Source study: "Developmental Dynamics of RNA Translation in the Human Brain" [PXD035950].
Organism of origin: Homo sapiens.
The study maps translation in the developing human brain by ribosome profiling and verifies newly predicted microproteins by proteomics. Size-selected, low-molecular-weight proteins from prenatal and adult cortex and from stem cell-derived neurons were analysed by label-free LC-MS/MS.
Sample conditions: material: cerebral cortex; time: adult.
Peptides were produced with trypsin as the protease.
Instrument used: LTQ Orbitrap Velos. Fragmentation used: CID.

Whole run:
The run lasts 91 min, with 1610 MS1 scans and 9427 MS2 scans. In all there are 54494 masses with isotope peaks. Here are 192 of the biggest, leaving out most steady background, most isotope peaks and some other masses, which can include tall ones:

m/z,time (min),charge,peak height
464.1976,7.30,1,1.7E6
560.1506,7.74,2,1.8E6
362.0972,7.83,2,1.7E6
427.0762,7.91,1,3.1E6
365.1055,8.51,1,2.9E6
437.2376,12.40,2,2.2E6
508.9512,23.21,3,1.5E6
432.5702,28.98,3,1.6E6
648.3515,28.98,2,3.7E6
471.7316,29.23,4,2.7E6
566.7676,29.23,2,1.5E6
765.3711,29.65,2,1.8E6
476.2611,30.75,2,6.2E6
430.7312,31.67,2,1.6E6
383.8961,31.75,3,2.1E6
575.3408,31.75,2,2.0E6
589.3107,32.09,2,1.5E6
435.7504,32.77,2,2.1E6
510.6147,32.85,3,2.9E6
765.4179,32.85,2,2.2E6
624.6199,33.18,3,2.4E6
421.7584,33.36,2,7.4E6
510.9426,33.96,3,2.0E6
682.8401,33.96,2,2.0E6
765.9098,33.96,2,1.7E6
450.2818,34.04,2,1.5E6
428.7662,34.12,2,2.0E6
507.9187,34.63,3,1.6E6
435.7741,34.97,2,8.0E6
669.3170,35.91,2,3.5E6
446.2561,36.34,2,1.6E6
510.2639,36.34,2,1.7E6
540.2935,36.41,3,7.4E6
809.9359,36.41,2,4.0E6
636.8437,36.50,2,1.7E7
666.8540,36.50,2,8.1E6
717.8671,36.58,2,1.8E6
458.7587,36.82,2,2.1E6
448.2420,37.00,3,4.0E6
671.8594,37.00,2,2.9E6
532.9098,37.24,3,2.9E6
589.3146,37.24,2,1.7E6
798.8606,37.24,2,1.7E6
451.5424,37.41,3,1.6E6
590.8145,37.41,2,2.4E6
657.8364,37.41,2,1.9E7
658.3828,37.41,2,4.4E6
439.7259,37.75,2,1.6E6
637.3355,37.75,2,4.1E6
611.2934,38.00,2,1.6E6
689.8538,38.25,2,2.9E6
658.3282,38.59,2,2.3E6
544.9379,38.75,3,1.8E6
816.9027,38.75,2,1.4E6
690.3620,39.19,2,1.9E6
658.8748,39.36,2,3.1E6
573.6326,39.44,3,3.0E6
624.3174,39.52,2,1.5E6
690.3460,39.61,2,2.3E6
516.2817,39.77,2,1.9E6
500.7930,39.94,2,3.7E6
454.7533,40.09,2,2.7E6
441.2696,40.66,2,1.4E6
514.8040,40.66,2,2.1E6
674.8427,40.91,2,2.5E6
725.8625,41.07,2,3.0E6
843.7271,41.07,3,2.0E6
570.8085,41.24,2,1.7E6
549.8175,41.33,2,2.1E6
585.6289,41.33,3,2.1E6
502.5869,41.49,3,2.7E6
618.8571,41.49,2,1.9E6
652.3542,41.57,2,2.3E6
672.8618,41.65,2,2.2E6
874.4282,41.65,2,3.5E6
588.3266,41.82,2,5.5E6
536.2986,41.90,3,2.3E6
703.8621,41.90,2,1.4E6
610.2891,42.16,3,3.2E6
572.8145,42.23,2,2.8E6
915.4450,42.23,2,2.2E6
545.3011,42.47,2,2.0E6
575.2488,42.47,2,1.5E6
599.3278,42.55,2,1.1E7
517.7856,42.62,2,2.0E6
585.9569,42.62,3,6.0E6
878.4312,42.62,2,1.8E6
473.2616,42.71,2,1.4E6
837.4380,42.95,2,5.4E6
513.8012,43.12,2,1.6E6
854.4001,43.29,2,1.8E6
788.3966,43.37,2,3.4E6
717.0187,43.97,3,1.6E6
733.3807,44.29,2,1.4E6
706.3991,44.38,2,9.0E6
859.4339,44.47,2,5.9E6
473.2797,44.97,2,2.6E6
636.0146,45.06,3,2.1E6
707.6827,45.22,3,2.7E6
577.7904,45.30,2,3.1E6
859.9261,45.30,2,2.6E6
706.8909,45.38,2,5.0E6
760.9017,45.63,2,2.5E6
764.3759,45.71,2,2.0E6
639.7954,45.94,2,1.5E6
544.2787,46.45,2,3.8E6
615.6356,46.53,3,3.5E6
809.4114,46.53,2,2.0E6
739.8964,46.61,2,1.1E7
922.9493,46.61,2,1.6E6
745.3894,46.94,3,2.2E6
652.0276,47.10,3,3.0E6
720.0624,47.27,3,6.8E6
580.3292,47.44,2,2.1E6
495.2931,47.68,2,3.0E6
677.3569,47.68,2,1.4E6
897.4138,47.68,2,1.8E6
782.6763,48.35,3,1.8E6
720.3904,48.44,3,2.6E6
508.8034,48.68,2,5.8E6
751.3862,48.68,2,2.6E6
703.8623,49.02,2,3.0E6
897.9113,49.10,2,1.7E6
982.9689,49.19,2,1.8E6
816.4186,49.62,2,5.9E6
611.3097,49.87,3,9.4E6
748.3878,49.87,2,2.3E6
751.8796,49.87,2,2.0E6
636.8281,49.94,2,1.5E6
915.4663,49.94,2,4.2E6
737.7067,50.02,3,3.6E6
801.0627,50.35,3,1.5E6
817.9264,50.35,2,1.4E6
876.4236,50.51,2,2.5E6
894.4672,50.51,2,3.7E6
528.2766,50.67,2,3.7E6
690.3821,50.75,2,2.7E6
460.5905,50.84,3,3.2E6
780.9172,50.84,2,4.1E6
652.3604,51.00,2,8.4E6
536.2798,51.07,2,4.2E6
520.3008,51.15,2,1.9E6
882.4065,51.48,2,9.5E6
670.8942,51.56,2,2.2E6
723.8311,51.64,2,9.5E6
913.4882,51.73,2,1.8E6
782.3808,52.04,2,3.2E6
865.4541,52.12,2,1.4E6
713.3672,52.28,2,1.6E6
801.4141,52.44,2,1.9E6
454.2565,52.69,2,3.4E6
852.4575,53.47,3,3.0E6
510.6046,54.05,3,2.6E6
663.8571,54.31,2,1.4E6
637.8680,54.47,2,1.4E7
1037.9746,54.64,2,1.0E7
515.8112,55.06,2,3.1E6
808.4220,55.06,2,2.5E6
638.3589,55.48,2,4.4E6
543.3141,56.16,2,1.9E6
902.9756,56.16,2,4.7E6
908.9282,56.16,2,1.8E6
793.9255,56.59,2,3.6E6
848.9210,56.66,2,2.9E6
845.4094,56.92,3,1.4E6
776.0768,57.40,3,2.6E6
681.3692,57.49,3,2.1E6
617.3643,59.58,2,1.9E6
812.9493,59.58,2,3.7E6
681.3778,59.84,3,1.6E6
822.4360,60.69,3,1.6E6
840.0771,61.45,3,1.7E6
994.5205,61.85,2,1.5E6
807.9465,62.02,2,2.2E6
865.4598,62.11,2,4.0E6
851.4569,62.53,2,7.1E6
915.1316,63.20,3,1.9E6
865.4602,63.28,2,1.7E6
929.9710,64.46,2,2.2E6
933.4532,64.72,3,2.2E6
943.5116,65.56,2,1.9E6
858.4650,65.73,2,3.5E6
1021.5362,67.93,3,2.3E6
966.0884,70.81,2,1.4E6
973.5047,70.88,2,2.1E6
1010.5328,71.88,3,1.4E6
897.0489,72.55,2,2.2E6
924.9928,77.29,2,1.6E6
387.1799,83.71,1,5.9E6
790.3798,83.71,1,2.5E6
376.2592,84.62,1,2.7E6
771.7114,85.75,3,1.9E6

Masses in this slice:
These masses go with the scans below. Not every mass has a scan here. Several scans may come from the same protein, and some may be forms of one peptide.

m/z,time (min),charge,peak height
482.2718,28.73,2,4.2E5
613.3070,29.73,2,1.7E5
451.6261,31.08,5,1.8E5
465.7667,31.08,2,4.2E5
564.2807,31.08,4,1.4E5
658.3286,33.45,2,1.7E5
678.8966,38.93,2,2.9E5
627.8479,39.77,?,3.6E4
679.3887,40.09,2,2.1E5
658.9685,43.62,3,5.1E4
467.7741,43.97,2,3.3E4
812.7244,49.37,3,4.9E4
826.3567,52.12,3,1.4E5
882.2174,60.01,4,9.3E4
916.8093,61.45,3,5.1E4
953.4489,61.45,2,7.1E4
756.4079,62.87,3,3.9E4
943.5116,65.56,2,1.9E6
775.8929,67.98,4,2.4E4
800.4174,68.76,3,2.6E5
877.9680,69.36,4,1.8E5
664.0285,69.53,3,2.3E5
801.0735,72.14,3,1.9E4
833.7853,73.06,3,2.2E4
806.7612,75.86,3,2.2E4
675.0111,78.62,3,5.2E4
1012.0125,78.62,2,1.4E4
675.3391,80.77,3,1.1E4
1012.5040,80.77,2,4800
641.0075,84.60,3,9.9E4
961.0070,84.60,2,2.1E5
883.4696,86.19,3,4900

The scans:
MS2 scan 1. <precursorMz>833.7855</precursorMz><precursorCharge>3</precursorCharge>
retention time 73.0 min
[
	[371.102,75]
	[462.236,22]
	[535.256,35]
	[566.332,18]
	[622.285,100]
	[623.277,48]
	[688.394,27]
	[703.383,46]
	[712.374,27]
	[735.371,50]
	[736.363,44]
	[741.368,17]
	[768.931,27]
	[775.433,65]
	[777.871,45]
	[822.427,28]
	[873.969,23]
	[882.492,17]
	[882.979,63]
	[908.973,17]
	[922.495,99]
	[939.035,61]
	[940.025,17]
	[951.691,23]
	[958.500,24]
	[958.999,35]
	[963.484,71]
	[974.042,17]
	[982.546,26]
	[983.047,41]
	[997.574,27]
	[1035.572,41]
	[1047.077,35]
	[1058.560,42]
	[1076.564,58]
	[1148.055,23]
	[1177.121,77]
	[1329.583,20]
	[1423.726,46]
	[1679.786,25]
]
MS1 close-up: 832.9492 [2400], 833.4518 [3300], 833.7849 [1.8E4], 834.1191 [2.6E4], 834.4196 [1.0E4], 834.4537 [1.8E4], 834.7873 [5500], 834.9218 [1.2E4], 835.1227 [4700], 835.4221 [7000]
Candidate: VGNLTVVGKEPESILQ(deam)VLSQMEK - 0.95
Protein: Aspartate aminotransferase, cytoplasmic (GOT1, P17174)
Fragment ions: 535.26 (y4), 622.29 (y5), 735.37 (y6), 963.48 (y8), 1076.56 (y9), 908.97 (y16^2+), 958.50 (y17^2+), 1058.56 (y19^2+), 997.57 (b10), 768.93 (b15^2+), 882.98 (b17^2+), 983.05 (b19^2+), 1047.08 (b20^2+), 1177.12 (b22^2+), 566.33 (b6-H2O), 703.38 (b14-H2O^2+), 974.04 (b19-H2O^2+), 959.00 (y17^2+ iso1)

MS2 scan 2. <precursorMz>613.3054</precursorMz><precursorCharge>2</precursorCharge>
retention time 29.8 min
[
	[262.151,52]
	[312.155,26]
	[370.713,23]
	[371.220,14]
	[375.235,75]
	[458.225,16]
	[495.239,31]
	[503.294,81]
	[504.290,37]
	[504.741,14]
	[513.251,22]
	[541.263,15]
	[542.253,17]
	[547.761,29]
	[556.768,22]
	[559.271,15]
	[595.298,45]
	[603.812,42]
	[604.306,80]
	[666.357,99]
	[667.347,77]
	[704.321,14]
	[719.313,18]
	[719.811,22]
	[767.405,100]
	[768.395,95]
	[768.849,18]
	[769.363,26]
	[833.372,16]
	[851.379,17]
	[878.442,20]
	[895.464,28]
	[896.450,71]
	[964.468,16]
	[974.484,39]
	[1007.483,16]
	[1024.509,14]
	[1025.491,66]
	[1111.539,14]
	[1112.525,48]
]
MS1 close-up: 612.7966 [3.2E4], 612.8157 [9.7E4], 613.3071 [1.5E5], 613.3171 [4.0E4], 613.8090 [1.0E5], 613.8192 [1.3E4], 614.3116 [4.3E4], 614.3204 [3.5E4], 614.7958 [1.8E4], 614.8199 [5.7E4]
Candidate: ISEQ(deam)TYQLSR - 0.65; alternatively ISEQTYQ(deam)LSR - 0.20
The site of the modification is ambiguous.
Protein: Syntaxin-binding protein 1 (STXBP1, P61764)
Fragment ions (best match): 262.15 (y2), 375.24 (y3), 503.29 (y4), 666.36 (y5), 767.41 (y6), 896.45 (y7), 1025.49 (y8), 513.25 (y8^2+), 1112.53 (y9), 556.77 (y9^2+), 851.38 (b7), 964.47 (b8), 878.44 (y7-H2O), 1007.48 (y8-H2O), 504.74 (y8-NH3^2+), 547.76 (y9-H2O^2+), 312.16 (b3-H2O), 542.25 (b5-H2O), 833.37 (b7-H2O), 604.31 (parent-H2O^2+)

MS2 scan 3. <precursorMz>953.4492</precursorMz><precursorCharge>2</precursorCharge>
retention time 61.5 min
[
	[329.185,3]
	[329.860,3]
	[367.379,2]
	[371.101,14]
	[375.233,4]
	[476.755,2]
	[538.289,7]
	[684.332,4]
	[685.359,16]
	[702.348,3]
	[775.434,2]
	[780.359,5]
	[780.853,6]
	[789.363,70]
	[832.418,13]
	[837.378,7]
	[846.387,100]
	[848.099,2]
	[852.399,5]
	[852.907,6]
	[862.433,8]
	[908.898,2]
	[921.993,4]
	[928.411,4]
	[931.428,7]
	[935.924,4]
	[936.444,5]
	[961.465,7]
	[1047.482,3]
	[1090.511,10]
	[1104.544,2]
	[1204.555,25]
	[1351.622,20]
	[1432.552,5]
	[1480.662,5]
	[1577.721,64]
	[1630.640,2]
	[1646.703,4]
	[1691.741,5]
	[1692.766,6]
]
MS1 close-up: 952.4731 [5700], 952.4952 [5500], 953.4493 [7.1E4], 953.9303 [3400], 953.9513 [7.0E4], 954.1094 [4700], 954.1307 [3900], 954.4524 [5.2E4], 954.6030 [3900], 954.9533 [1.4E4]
Candidate: TLNPEFNEEFFYDIK - 0.99
Protein: Rabphilin-3A (RPH3A, Q9Y2J0)
Fragment ions: 538.29 (y4), 685.36 (y5), 832.42 (y6), 961.47 (y7), 1090.51 (y8), 1204.56 (y9), 1351.62 (y10), 1480.66 (y11), 1577.72 (y12), 789.36 (y12^2+), 846.39 (y13^2+), 329.19 (b3), 702.35 (b6), 1646.70 (b13), 780.36 (y12-H2O^2+), 780.85 (y12-NH3^2+), 837.38 (y13-H2O^2+), 684.33 (b6-H2O), 928.41 (b8-NH3)

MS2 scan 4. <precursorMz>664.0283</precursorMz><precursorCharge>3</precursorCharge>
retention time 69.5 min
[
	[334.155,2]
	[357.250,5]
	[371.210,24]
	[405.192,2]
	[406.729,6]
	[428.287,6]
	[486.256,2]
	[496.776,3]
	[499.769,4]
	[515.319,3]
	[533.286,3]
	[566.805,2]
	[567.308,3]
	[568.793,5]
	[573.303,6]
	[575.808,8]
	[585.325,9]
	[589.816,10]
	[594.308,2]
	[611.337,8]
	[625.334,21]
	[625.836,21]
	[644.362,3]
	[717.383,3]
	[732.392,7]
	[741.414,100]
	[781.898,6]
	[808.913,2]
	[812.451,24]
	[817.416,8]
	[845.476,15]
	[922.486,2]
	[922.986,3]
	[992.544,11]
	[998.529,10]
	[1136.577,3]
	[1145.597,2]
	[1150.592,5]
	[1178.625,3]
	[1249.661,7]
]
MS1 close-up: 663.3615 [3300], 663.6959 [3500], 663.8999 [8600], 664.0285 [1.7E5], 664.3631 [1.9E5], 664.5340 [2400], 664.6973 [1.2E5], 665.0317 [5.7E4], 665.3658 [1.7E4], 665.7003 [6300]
Candidate: KEDLVFIFWAPESAPLK - 0.99
Protein: Cofilin-1 (CFL1, P23528) (or a close relative)
Fragment ions: 357.25 (y3), 428.29 (y4), 515.32 (y5), 644.36 (y6), 741.41 (y7), 371.21 (y7^2+), 812.45 (y8), 406.73 (y8^2+), 998.53 (y9), 499.77 (y9^2+), 1145.60 (y10), 573.30 (y10^2+), 486.26 (b4), 585.33 (b5), 732.39 (b6), 845.48 (b7), 992.54 (b8), 496.78 (b8^2+), 1178.63 (b9), 589.82 (b9^2+), 1249.66 (b10), 625.33 (b10^2+), 781.90 (b13^2+), 817.42 (b14^2+), 922.49 (b16^2+), 567.31 (b5-H2O), 334.16 (int. FW), 405.19 (int. FWA), 594.31 (int. FIFW), 625.84 (b10^2+ iso1), 922.99 (b16^2+ iso1)

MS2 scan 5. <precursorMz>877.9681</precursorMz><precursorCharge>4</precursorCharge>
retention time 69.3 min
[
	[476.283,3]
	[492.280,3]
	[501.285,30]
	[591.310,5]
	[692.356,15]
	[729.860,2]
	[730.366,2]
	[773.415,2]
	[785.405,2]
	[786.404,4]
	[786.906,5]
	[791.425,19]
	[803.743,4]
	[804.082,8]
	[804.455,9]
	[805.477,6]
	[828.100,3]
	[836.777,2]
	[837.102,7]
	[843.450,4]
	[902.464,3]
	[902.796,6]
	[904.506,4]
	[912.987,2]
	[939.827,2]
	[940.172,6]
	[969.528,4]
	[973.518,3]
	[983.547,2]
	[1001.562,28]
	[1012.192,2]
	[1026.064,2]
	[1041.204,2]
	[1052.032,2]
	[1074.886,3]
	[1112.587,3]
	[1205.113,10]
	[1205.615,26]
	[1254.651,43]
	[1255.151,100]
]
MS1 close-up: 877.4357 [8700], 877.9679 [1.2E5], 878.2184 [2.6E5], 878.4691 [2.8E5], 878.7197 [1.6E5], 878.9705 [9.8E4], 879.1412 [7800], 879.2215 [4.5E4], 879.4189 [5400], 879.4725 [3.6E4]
Candidate: LIQHAQIPPEDSEIITNMAHLGVPIVTDSTLR - 0.90
Protein: Syntaxin-binding protein 1 (STXBP1, P61764)
Fragment ions: 476.28 (y4), 591.31 (y5), 692.36 (y6), 791.43 (y7), 904.51 (y8), 1001.56 (y9), 501.29 (y9^2+), 912.99 (y17^2+), 969.53 (y18^2+), 1026.06 (y19^2+), 902.46 (y25^3+), 940.17 (y26^3+), 729.86 (b13^2+), 786.40 (b14^2+), 1205.11 (b22^2+), 803.74 (b22^3+), 1254.65 (b23^2+), 836.78 (b23^3+), 939.83 (b26^3+), 973.52 (b27^3+), 773.42 (y7-H2O), 983.55 (y9-H2O), 492.28 (y9-H2O^2+), 730.37 (b13^2+ iso1), 786.91 (b14^2+ iso1), 804.08 (b22^3+ iso1), 902.80 (y25^3+ iso1), 1205.62 (b22^2+ iso1), 1255.15 (b23^2+ iso1)

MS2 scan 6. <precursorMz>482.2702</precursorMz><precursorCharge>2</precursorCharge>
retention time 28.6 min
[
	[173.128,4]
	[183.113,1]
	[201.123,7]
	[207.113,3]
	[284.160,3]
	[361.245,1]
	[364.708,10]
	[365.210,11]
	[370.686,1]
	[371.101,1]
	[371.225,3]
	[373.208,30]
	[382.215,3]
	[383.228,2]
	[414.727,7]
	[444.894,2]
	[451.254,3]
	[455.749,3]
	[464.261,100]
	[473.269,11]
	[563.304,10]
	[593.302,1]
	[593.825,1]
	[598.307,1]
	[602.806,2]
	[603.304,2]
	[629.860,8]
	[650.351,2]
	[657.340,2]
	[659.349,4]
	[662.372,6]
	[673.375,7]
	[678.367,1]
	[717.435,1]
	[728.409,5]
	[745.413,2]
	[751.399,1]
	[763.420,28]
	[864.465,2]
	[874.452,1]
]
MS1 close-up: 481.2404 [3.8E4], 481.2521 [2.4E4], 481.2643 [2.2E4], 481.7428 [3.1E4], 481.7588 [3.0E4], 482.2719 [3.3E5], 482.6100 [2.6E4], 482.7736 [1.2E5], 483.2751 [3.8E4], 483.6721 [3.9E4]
Candidate: VTTVSDLTK - 0.99
Protein: Tyrosine-protein phosphatase non-receptor type substrate 1 (SIRPA, P78324) (or a close relative)
Fragment ions: 361.25 (y3), 563.30 (y5), 662.37 (y6), 763.42 (y7), 382.22 (y7^2+), 864.47 (y8), 201.12 (b2), 603.30 (b6), 745.41 (y7-H2O), 373.21 (y7-H2O^2+), 183.11 (b2-H2O), 284.16 (b3-H2O), 383.23 (b4-H2O), 173.13 (a2), 473.27 (parent-H2O^2+)

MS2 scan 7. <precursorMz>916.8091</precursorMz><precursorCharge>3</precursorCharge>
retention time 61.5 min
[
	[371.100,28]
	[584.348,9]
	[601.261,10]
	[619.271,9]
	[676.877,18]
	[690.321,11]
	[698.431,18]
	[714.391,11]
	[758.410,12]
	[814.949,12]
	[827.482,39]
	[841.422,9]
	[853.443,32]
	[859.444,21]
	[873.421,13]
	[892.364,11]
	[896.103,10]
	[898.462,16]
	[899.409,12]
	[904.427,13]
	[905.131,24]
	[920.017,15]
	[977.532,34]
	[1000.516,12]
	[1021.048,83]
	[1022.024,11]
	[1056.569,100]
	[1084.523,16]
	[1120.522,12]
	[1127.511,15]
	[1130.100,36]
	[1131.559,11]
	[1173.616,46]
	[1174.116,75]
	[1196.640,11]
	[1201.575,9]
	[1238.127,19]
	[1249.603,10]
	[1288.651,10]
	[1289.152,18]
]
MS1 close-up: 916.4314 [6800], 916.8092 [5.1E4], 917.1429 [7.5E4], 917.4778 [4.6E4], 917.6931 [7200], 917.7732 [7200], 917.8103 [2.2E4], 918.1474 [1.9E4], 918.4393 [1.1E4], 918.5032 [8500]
Candidate: TATESFASDPILYRPVAVALDTKGPE - 0.99
Protein: Pyruvate kinase PKM (PKM, P14618)
Fragment ions: 1000.52 (y10), 1196.64 (y12), 676.88 (y13^2+), 758.41 (y14^2+), 814.95 (y15^2+), 920.02 (y17^2+), 977.53 (y18^2+), 1021.05 (y19^2+), 1056.57 (y20^2+), 1130.10 (y21^2+), 1173.62 (y22^2+), 1238.13 (y23^2+), 1288.65 (y24^2+), 859.44 (y24^3+), 1120.52 (b11), 619.27 (b6-H2O), 892.36 (b9-H2O), 1174.12 (y22^2+ iso1), 1289.15 (y24^2+ iso1)

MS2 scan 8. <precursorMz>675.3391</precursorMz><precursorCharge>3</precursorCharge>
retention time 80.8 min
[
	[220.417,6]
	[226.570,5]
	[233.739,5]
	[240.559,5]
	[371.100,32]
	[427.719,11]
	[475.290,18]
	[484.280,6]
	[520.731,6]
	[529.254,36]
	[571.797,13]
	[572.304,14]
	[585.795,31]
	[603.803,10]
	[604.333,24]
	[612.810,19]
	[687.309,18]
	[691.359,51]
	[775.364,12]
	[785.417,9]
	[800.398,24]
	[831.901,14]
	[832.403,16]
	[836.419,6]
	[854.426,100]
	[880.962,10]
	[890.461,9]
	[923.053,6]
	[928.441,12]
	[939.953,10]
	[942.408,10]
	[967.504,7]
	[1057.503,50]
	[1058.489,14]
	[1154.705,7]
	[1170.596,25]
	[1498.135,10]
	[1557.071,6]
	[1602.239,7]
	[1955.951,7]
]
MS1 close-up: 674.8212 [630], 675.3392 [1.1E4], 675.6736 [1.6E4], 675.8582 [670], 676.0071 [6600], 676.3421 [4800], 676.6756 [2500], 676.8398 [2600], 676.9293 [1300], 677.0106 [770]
Candidate: NMAEQIIQEIYSQ(deam)IQSK - 0.95
Protein: Transketolase (TKT, P29401)
Fragment ions: 475.29 (y4), 604.33 (y5), 691.36 (y6), 854.43 (y7), 427.72 (y7^2+), 967.50 (y8), 612.81 (y10^2+), 687.31 (b6), 800.40 (b7), 928.44 (b8), 1057.50 (b9), 1170.60 (b10), 836.42 (y7-H2O), 603.80 (y10-H2O^2+), 880.96 (y15-H2O^2+), 484.28 (int. EQII)

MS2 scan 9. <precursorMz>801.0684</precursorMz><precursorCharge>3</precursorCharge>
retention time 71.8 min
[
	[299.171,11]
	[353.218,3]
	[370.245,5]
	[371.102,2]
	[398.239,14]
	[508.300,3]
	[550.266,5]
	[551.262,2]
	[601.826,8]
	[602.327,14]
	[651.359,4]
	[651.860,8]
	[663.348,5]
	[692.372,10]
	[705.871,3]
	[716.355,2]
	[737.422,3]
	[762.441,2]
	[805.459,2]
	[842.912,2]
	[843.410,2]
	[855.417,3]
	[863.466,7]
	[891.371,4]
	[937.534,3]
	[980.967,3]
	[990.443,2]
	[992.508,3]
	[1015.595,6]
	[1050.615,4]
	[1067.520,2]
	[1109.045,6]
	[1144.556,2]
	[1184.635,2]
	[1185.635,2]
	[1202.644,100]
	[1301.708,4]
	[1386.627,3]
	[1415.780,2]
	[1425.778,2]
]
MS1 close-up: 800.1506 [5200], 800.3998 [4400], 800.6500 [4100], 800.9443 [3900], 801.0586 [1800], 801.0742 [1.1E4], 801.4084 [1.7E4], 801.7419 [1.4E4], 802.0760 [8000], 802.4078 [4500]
Candidate: IANDN(deam)SLN(deam)HEYLPILGLAEFR - 0.40; alternatively IAN(deam)DNSLN(deam)HEYLPILGLAEFR - 0.05; alternatively IAN(deam)DN(deam)SLNHEYLPILGLAEFR - 0.05
The site of the modification is ambiguous.
Protein: Aspartate aminotransferase, cytoplasmic (GOT1, P17174), if the peptide is right
Fragment ions (best match): 692.37 (y6), 805.46 (y7), 1015.60 (y9), 508.30 (y9^2+), 1109.05 (y19^2+), 1144.56 (y20^2+), 299.17 (b3), 1386.63 (b12), 855.42 (b15^2+)

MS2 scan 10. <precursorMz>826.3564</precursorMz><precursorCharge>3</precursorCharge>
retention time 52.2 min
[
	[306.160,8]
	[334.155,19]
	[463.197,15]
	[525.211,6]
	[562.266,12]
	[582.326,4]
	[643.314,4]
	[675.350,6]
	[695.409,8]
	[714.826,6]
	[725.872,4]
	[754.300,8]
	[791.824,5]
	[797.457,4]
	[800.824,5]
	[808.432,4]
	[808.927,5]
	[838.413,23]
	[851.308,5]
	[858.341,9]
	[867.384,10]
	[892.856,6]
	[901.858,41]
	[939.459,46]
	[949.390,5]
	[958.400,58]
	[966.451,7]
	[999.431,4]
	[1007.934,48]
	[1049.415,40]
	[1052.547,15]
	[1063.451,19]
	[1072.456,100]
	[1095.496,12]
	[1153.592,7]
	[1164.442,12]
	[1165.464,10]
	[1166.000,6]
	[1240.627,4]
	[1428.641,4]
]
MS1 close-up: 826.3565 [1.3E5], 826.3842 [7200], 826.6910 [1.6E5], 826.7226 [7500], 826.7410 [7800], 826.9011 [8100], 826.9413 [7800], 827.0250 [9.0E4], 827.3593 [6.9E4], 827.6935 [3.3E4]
Candidate: FWEVISDEHGIDPTGTYHGDSD - 0.90
Protein: Tubulin beta-4B chain (TUBB4B, P68371) (or a close relative)
Fragment ions: 851.31 (y8), 1049.42 (y10), 525.21 (y10^2+), 1164.44 (y11), 800.82 (y15^2+), 858.34 (y16^2+), 901.86 (y17^2+), 958.40 (y18^2+), 1007.93 (y19^2+), 1072.46 (y20^2+), 334.16 (b2), 463.20 (b3), 562.27 (b4), 675.35 (b5), 1428.64 (b12), 714.83 (b12^2+), 791.82 (y15-H2O^2+), 892.86 (y17-H2O^2+), 949.39 (y18-H2O^2+), 1063.45 (y20-H2O^2+), 306.16 (a2)

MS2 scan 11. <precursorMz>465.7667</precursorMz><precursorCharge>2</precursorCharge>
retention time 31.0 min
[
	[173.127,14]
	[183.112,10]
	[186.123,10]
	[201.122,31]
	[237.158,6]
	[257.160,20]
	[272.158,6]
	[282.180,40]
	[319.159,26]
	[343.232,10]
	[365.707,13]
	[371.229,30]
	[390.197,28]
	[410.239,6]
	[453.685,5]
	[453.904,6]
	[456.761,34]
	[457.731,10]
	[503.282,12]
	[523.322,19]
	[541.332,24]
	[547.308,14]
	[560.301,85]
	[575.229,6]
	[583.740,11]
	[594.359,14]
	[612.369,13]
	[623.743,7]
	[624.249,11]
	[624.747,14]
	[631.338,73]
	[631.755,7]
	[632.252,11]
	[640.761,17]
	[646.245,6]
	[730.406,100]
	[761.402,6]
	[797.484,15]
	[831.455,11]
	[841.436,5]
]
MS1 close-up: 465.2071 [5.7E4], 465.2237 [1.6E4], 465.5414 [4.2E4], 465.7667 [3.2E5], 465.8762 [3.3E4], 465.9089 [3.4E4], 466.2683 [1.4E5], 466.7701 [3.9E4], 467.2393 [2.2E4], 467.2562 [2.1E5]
Candidate: VTVAGLAGKD - 0.99
Protein: Parkinson disease protein 7 (PARK7, Q99497)
Fragment ions: 319.16 (y3), 390.20 (y4), 503.28 (y5), 560.30 (y6), 631.34 (y7), 730.41 (y8), 365.71 (y8^2+), 831.46 (y9), 201.12 (b2), 371.23 (b4), 541.33 (b6), 612.37 (b7), 797.48 (b9), 183.11 (b2-H2O), 282.18 (b3-H2O), 410.24 (b5-H2O), 523.32 (b6-H2O), 594.36 (b7-H2O), 173.13 (a2), 343.23 (a4), 456.76 (parent-H2O^2+), 186.12 (int. GK), 257.16 (int. AGK), 272.16 (int. TVA)

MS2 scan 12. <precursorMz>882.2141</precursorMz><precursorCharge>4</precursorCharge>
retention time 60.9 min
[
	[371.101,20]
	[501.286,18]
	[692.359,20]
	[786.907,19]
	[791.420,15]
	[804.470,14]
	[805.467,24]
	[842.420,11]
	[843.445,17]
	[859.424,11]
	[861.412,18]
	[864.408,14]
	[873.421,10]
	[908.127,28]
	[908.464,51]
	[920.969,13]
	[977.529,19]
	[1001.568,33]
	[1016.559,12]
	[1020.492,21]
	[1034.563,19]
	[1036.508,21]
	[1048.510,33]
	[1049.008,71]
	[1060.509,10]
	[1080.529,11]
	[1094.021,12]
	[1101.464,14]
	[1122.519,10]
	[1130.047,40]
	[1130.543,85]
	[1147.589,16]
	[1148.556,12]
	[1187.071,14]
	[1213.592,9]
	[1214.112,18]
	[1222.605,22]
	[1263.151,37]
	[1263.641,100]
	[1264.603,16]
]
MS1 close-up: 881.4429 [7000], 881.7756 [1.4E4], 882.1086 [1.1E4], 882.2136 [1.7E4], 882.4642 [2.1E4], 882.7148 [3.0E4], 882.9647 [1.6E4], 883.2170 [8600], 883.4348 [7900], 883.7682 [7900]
Candidate: LIQHAQ(deam)IPPEDSEIITNM(ox)AHLGVPIVTDSTLR - 0.25; alternatively LIQ(deam)HAQIPPEDSEIITNM(ox)AHLGVPIVTDSTLR - 0.20
The site of the modification is ambiguous.
Protein: Syntaxin-binding protein 1 (STXBP1, P61764), if the peptide is right
Fragment ions (best match): 791.42 (y7), 1001.57 (y9), 501.29 (y9^2+), 920.97 (y17^2+), 977.53 (y18^2+), 692.36 (b6), 805.47 (b7), 786.91 (b14^2+), 843.45 (b15^2+), 1213.59 (b22^2+), 1263.15 (b23^2+), 842.42 (b23^3+)

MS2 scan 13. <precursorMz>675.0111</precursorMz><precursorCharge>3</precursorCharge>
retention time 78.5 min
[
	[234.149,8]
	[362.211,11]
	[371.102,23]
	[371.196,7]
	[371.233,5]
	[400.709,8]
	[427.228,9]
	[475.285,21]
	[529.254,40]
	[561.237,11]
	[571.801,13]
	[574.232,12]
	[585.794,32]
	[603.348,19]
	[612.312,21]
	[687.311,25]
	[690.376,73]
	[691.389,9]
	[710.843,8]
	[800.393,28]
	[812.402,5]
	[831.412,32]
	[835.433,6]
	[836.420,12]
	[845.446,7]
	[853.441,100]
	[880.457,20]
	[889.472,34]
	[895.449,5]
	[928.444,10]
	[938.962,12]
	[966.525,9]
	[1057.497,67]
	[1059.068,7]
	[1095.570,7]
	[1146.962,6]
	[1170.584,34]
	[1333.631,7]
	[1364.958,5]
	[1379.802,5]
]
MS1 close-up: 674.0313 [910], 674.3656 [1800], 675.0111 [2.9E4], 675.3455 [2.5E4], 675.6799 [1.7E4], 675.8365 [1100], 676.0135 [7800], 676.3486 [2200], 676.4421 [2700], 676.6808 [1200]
Against scan 8, the neutral mass is about 0.98 Da lighter. Recurring here: that scan's b6, b7, b8, b9, b10 and y4. Shifted by that mass, divided by the ion's charge: that scan's y5 to 603.35, y6 to 690.38, y7 to 853.44, y7^2+ to 427.23, y8 to 966.53.
Candidate: NMAEQIIQEIYSQIQSK - 0.99
Protein: Transketolase (TKT, P29401)
Fragment ions: 234.15 (y2), 475.29 (y4), 603.35 (y5), 690.38 (y6), 853.44 (y7), 427.23 (y7^2+), 966.53 (y8), 1095.57 (y9), 612.31 (y10^2+), 889.47 (y15^2+), 574.23 (b5), 687.31 (b6), 800.39 (b7), 928.44 (b8), 1057.50 (b9), 1170.58 (b10), 1333.63 (b11), 835.43 (y7-H2O), 836.42 (y7-NH3), 845.45 (y14-NH3^2+), 880.46 (y15-H2O^2+)

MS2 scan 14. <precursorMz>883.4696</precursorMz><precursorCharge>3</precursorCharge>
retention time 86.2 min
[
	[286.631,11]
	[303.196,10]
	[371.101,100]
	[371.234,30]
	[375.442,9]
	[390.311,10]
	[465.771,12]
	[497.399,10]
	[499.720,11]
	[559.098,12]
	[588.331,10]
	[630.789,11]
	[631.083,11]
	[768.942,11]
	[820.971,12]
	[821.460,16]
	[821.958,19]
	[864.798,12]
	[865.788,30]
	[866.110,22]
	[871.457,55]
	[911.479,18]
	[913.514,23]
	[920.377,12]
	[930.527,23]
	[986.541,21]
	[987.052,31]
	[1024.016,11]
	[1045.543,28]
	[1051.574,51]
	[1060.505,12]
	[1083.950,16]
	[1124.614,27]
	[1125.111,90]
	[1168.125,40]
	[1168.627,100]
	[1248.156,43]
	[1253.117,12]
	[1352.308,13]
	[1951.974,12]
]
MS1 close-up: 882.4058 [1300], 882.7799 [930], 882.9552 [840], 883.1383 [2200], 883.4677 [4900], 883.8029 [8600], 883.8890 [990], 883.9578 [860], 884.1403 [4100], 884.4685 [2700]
Candidate: GPGTSFEFALAIVEALN(deam)GKEVAAQ(deam)VK - 0.90
Protein: Parkinson disease protein 7 (PARK7, Q99497)
Fragment ions: 930.53 (y9), 465.77 (y9^2+), 1045.54 (y10), 821.46 (y16^2+), 913.51 (y18^2+), 987.05 (y19^2+), 1051.57 (y20^2+), 1125.11 (y21^2+), 1168.63 (y22^2+), 1060.51 (b11-H2O), 821.96 (y16^2+ iso1)

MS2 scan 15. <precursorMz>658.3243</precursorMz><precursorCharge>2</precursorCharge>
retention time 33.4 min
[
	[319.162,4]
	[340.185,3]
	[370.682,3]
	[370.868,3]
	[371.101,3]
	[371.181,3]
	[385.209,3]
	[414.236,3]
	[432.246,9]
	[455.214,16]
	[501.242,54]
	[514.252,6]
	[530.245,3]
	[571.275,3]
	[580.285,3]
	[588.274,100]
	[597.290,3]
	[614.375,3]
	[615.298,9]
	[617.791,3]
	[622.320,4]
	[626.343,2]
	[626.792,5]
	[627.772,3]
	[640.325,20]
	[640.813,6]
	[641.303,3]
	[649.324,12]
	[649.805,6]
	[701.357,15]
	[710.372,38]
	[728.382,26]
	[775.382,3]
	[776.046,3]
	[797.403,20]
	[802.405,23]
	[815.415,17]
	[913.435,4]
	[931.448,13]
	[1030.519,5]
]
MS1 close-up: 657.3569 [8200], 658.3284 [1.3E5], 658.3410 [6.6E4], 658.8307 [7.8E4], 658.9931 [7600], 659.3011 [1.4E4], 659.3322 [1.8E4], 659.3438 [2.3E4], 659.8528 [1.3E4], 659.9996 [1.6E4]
Candidate: GVQ(deam)VETISPGDGR - 0.90
Protein: Peptidyl-prolyl cis-trans isomerase FKBP1A (FKBP1A, P62942)
Fragment ions: 501.24 (y5), 588.27 (y6), 701.36 (y7), 802.41 (y8), 931.45 (y9), 1030.52 (y10), 580.29 (y11^2+), 385.21 (b4), 514.25 (b5), 615.30 (b6), 728.38 (b7), 815.42 (b8), 913.44 (y9-H2O), 571.28 (y11-H2O^2+), 597.29 (b6-H2O), 710.37 (b7-H2O), 797.40 (b8-H2O), 649.32 (parent-H2O^2+)

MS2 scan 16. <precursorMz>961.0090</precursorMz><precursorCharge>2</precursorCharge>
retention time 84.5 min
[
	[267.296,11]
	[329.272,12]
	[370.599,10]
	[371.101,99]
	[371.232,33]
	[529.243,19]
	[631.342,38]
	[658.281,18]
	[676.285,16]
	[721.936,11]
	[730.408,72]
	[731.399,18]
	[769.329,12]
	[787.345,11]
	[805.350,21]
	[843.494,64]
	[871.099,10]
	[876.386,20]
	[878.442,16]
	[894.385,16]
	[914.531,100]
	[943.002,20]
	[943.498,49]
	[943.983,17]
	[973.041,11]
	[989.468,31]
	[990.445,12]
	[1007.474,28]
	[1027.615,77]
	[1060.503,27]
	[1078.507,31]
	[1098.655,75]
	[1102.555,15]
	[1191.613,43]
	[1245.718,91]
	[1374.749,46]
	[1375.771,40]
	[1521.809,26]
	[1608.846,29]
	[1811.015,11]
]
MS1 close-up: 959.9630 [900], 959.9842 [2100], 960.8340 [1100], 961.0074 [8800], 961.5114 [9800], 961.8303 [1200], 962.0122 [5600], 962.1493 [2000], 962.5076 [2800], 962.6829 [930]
Candidate: GPGTSFEFALAIVEALNGK - 0.99
Protein: Parkinson disease protein 7 (PARK7, Q99497)
Fragment ions: 631.34 (y6), 730.41 (y7), 843.49 (y8), 914.53 (y9), 1027.62 (y10), 1098.66 (y11), 1245.72 (y12), 1374.75 (y13), 1521.81 (y14), 1608.85 (y15), 676.29 (b7), 894.39 (b9), 1007.47 (b10), 1078.51 (b11), 1191.61 (b12), 529.24 (b6-H2O), 658.28 (b7-H2O), 805.35 (b8-H2O), 876.39 (b9-H2O), 989.47 (b10-H2O), 1060.50 (b11-H2O)

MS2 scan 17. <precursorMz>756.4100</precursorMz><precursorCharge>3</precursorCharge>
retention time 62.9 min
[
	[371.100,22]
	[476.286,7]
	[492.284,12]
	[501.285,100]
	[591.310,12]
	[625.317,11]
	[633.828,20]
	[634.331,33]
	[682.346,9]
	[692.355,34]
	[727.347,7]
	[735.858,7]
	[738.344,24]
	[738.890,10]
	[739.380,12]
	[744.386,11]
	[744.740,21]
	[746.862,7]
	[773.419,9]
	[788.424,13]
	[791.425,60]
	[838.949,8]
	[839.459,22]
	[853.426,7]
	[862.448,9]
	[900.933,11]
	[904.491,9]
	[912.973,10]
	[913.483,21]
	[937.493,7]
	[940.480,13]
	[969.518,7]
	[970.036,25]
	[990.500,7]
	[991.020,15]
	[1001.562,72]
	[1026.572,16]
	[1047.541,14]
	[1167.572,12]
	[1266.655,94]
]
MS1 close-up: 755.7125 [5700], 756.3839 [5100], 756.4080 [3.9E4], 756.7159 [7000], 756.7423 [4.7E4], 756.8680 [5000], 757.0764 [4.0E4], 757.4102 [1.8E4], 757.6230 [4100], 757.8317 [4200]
Against scan 5, the neutral mass is about 1241.64 Da lighter. The peaks in common include scan 5's y5, y6, y7, y8, y9, y9^2+, y17^2+ and y18^2+. Moved by the same mass, divided by the ion's charge: that scan's b23^2+ to 633.83 (b12^2+ here).
Candidate: SEIITNMAHLGVPIVTDSTLR - 0.99
Protein: Syntaxin-binding protein 1 (STXBP1, P61764)
Fragment ions: 476.29 (y4), 591.31 (y5), 692.36 (y6), 791.43 (y7), 904.49 (y8), 1001.56 (y9), 501.29 (y9^2+), 862.45 (y16^2+), 912.97 (y17^2+), 969.52 (y18^2+), 1167.57 (b11), 1266.66 (b12), 633.83 (b12^2+), 682.35 (b13^2+), 738.89 (b14^2+), 788.42 (b15^2+), 838.95 (b16^2+), 990.50 (b19^2+), 773.42 (y7-H2O), 492.28 (y9-H2O^2+), 625.32 (b12-NH3^2+), 913.48 (y17^2+ iso1)

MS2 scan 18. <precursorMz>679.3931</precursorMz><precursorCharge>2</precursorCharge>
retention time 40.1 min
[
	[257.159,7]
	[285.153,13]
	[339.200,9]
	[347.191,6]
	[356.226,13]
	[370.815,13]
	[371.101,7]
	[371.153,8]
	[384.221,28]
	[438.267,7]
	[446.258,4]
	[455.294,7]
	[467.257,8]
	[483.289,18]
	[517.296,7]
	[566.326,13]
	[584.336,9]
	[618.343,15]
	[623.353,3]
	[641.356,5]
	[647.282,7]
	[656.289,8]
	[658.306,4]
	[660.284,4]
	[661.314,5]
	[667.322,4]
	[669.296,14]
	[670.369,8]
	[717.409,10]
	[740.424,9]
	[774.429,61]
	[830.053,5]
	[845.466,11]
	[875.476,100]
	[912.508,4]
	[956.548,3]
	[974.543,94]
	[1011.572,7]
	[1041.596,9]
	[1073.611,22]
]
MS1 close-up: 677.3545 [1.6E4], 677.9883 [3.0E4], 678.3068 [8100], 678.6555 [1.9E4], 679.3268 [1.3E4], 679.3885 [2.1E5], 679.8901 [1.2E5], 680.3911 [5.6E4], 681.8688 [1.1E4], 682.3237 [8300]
Candidate: ANVTVLDTQIRK - 0.55
Fragment ions: 1073.61 (y9), 285.15 (b3), 467.26 (b5-H2O), 257.16 (a3)

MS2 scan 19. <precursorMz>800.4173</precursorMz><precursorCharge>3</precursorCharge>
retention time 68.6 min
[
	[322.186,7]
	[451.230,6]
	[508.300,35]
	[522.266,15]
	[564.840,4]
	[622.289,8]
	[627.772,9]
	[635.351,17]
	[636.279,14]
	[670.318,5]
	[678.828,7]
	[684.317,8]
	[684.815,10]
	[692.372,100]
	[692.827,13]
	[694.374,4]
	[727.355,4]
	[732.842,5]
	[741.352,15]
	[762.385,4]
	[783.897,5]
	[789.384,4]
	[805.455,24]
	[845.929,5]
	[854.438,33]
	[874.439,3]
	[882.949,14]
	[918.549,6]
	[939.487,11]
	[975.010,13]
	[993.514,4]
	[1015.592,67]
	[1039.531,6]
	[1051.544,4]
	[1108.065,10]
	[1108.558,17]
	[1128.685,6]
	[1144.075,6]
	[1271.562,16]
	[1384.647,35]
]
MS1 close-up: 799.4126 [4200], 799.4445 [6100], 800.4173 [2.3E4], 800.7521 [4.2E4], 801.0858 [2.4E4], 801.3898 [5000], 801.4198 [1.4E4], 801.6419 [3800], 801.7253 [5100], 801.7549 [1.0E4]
Candidate: IANDNSLNHEYLPILGLAEFR - 0.99
Protein: Aspartate aminotransferase, cytoplasmic (GOT1, P17174)
Fragment ions: 322.19 (y2), 451.23 (y3), 522.27 (y4), 635.35 (y5), 692.37 (y6), 805.46 (y7), 1015.59 (y9), 508.30 (y9^2+), 1128.69 (y10), 564.84 (y10^2+), 1108.07 (y19^2+), 1271.56 (b11), 636.28 (b11^2+), 1384.65 (b12), 692.83 (b12^2+), 741.35 (b13^2+), 854.44 (b15^2+), 882.95 (b16^2+), 939.49 (b17^2+), 975.01 (b18^2+), 1039.53 (b19^2+), 627.77 (b11-NH3^2+), 684.32 (b12-NH3^2+), 732.84 (b13-NH3^2+), 789.38 (b14-NH3^2+), 845.93 (b15-NH3^2+), 874.44 (b16-NH3^2+), 684.82 (b12-NH3^2+ iso1), 1108.56 (y19^2+ iso1)

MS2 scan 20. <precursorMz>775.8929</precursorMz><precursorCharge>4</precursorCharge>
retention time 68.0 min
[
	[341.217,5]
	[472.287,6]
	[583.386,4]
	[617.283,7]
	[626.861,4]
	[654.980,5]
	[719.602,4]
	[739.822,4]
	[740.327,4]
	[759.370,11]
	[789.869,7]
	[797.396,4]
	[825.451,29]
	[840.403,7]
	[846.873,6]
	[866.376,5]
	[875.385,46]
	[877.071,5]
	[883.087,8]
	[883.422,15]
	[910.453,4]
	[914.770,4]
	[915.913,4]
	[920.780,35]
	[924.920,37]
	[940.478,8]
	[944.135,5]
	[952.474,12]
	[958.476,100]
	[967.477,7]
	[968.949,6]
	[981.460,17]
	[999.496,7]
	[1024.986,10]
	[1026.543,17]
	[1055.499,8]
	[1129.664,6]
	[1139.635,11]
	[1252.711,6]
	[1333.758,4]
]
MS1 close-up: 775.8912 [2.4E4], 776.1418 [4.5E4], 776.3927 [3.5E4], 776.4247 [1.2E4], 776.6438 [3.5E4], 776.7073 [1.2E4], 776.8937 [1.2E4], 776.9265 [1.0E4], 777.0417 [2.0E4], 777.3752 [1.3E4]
Candidate: NIILEEGKEILVGDVGQTVDDPYATFVK and a calcium ion in place of two protons (+37.947 Da), position not fixed by the fragments - 0.40
Protein: Cofilin-1 (CFL1, P23528), if the peptide is right
Fragment ions: 825.45 (y7), 940.48 (y8), 1055.50 (y9), 846.87 (y15^2+), 875.39 (y16^2+), 924.92 (y17^2+), 981.46 (y18^2+), 883.09 (y24^3+), 920.78 (y25^3+), 958.48 (y26^3+), 341.22 (b3), 1026.54 (b9), 1139.64 (b10), 1252.71 (b11), 626.86 (b11^2+), 866.38 (y16-H2O^2+), 915.91 (y17-H2O^2+), 883.42 (y24^3+ iso1)

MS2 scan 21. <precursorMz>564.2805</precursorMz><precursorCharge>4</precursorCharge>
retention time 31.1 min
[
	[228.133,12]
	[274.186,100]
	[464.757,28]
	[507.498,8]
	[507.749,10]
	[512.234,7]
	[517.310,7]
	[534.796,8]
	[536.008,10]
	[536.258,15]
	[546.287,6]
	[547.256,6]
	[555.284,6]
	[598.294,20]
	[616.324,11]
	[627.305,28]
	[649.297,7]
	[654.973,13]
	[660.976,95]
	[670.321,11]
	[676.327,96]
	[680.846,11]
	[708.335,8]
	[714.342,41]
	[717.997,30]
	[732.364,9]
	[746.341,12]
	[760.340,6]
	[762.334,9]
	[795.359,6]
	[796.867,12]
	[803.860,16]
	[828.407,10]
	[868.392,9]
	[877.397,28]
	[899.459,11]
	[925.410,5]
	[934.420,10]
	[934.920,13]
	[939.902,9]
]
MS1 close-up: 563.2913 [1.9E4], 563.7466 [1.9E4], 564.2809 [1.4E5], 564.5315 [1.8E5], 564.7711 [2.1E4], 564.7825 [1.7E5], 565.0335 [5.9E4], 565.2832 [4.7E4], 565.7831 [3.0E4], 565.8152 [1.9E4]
Candidate: LNFSHGTHEYHAETIKN(deam)VR - 0.99
Protein: Pyruvate kinase PKM (PKM, P14618)
Fragment ions: 274.19 (y2), 517.31 (y4), 534.80 (y9^2+), 616.32 (y10^2+), 680.85 (y11^2+), 828.41 (y14^2+), 598.29 (y15^3+), 627.31 (y16^3+), 676.33 (y17^3+), 507.50 (y17^4+), 714.34 (y18^3+), 536.01 (y18^4+), 228.13 (b2), 512.23 (b9^2+), 762.33 (b13^2+), 660.98 (b17^3+), 877.40 (b8-NH3), 803.86 (b14-H2O^2+), 507.75 (y17^4+ iso1), 536.26 (y18^4+ iso1)

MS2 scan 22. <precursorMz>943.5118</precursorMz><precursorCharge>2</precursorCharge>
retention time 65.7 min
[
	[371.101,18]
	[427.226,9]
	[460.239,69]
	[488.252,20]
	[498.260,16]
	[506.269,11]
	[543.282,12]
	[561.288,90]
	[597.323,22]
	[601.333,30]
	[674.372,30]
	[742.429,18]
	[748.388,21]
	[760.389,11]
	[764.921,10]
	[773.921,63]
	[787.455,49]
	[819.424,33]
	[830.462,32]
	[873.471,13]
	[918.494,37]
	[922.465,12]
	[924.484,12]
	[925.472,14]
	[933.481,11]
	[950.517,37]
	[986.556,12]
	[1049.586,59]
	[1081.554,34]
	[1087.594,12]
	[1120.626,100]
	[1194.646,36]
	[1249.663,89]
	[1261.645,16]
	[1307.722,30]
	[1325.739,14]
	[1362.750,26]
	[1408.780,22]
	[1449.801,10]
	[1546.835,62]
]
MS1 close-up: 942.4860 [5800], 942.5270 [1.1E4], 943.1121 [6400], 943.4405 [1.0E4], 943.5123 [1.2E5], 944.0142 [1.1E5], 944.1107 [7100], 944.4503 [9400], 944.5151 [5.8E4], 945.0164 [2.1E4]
Candidate: EPLPSLEAVYLITPSEK - 0.99
Protein: Syntaxin-binding protein 1 (STXBP1, P61764)
Fragment ions: 460.24 (y4), 561.29 (y5), 674.37 (y6), 787.46 (y7), 950.52 (y8), 1049.59 (y9), 1120.63 (y10), 1249.66 (y11), 1362.75 (y12), 1546.84 (y14), 773.92 (y14^2+), 830.46 (y15^2+), 1325.74 (b12), 543.28 (y5-H2O), 764.92 (y14-H2O^2+), 748.39 (b7-H2O), 819.42 (b8-H2O), 918.49 (b9-H2O), 1081.55 (b10-H2O), 1194.65 (b11-H2O), 1307.72 (b12-H2O), 1408.78 (b13-H2O), 597.32 (int. PSLEAV)

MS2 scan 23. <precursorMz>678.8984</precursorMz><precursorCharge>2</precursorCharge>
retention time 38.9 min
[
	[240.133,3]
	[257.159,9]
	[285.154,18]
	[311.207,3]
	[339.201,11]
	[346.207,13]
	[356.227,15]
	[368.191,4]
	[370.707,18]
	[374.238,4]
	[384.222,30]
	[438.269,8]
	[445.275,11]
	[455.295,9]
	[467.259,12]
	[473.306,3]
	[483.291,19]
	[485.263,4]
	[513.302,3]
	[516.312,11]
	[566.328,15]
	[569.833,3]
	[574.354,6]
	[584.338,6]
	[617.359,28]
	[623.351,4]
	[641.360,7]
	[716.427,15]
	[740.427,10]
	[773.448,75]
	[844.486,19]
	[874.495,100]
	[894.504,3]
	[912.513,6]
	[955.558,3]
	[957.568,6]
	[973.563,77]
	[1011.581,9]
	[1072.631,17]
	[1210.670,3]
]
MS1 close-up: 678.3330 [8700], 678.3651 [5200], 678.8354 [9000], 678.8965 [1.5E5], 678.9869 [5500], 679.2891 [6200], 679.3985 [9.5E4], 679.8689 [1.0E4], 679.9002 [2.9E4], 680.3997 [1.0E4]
Candidate: LSQALGNVTVVQK - 0.90
Protein: ATP-dependent (S)-NAD(P)H-hydrate dehydratase (NAXD, Q8IW45)
Fragment ions: 374.24 (y3), 473.31 (y4), 574.35 (y5), 844.49 (y8), 957.57 (y9), 513.30 (b5), 1210.67 (b12), 257.16 (y2-H2O), 356.23 (y3-H2O), 455.30 (y4-H2O), 1011.58 (y10-NH3), 569.83 (y11-H2O^2+)

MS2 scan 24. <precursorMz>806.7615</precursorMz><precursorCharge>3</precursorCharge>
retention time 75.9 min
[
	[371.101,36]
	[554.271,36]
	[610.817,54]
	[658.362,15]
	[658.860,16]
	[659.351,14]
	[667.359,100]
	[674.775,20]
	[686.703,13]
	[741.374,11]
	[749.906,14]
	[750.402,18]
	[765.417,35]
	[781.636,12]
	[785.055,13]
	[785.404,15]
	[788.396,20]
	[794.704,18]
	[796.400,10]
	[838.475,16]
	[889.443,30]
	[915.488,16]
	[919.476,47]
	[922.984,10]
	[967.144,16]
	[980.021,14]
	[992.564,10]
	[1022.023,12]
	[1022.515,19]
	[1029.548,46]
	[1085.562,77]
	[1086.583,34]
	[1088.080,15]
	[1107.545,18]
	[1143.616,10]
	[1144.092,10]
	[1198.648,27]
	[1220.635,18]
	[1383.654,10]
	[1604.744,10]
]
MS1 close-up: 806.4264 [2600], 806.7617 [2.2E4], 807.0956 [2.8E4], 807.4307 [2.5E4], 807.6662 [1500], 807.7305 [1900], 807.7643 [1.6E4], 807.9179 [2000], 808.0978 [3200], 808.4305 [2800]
Candidate: EVPQ(deam)AASKTHGLLQAISPQAQDK - 0.25
Protein: Protein FAM90A26 (FAM90A26, D6RGX4), if the peptide is right
Fragment ions: 1085.56 (y10), 1198.65 (y11), 1107.55 (b11), 554.27 (b11^2+), 1220.64 (b12), 610.82 (b12^2+), 667.36 (b13^2+), 915.49 (b18^2+), 1086.58 (y21-H2O^2+), 658.36 (b13-H2O^2+), 658.86 (b13-H2O^2+ iso1)

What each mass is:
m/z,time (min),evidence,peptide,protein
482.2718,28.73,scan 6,VTTVSDLTK,SIRPA (or a close relative)
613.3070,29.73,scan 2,ISEQ(deam)TYQLSR (site uncertain),STXBP1
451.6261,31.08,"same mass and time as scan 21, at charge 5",LNFSHGTHEYHAETIKN(deam)VR,PKM
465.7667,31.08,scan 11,VTVAGLAGKD,PARK7
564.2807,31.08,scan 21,LNFSHGTHEYHAETIKN(deam)VR,PKM
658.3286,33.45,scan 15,GVQ(deam)VETISPGDGR,FKBP1A
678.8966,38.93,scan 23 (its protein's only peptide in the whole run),LSQALGNVTVVQK,NAXD (rests on one peptide)
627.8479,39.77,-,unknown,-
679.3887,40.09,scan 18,ANVTVLDTQIRK (uncertain),-
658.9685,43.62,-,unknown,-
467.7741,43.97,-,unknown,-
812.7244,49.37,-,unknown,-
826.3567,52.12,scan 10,FWEVISDEHGIDPTGTYHGDSD,TUBB4B (or a close relative)
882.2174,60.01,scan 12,LIQHAQ(deam)IPPEDSEIITNM(ox)AHLGVPIVTDSTLR (only a guess),"STXBP1, if the peptide is right"
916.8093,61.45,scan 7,TATESFASDPILYRPVAVALDTKGPE,PKM
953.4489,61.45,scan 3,TLNPEFNEEFFYDIK,RPH3A
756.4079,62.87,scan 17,SEIITNMAHLGVPIVTDSTLR,STXBP1
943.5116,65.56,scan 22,EPLPSLEAVYLITPSEK,STXBP1
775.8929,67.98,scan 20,"NIILEEGKEILVGDVGQTVDDPYATFVK plus a calcium ion in place of two protons (+37.947 Da), site not determined (only a guess)","CFL1, if the peptide is right"
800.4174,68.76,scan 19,IANDNSLNHEYLPILGLAEFR,GOT1
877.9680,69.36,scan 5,LIQHAQIPPEDSEIITNMAHLGVPIVTDSTLR,STXBP1
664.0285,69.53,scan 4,KEDLVFIFWAPESAPLK,CFL1 (or a close relative)
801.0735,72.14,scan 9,IANDN(deam)SLN(deam)HEYLPILGLAEFR (only a guess),"GOT1, if the peptide is right"
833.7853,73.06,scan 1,VGNLTVVGKEPESILQ(deam)VLSQMEK,GOT1
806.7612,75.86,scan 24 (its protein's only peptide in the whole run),EVPQ(deam)AASKTHGLLQAISPQAQDK (only a guess),"FAM90A26, if the peptide is right (rests on one peptide)"
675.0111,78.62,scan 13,NMAEQIIQEIYSQIQSK,TKT
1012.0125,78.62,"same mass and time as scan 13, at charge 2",NMAEQIIQEIYSQIQSK,TKT
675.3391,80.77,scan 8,NMAEQIIQEIYSQ(deam)IQSK,TKT
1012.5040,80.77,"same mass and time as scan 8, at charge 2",NMAEQIIQEIYSQ(deam)IQSK,TKT
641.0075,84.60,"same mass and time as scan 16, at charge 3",GPGTSFEFALAIVEALNGK,PARK7
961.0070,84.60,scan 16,GPGTSFEFALAIVEALNGK,PARK7
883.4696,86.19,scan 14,GPGTSFEFALAIVEALN(deam)GKEVAAQ(deam)VK,PARK7

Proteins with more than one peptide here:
- Scans 1 and 19: 2 peptides of Aspartate aminotransferase, cytoplasmic (GOT1, P17174). These scans cover residues 61-81 and 268-290 of its 413 residues. Scan 9 may belong here too.
- Scans 2, 5, 17 and 22: 4 peptides of Syntaxin-binding protein 1 (STXBP1, P61764). These scans cover residues 66-82, 426-457 and 468-477 of its 594 residues. Scan 12 may belong here too.
- Scans 7 and 21: 2 peptides of Pyruvate kinase PKM (PKM, P14618). These scans cover residues 74-118 of its 531 residues.
- Scans 11, 14 and 16: 3 peptides of Parkinson disease protein 7 (PARK7, Q99497). These scans cover residues 33-42 and 157-182 of its 189 residues.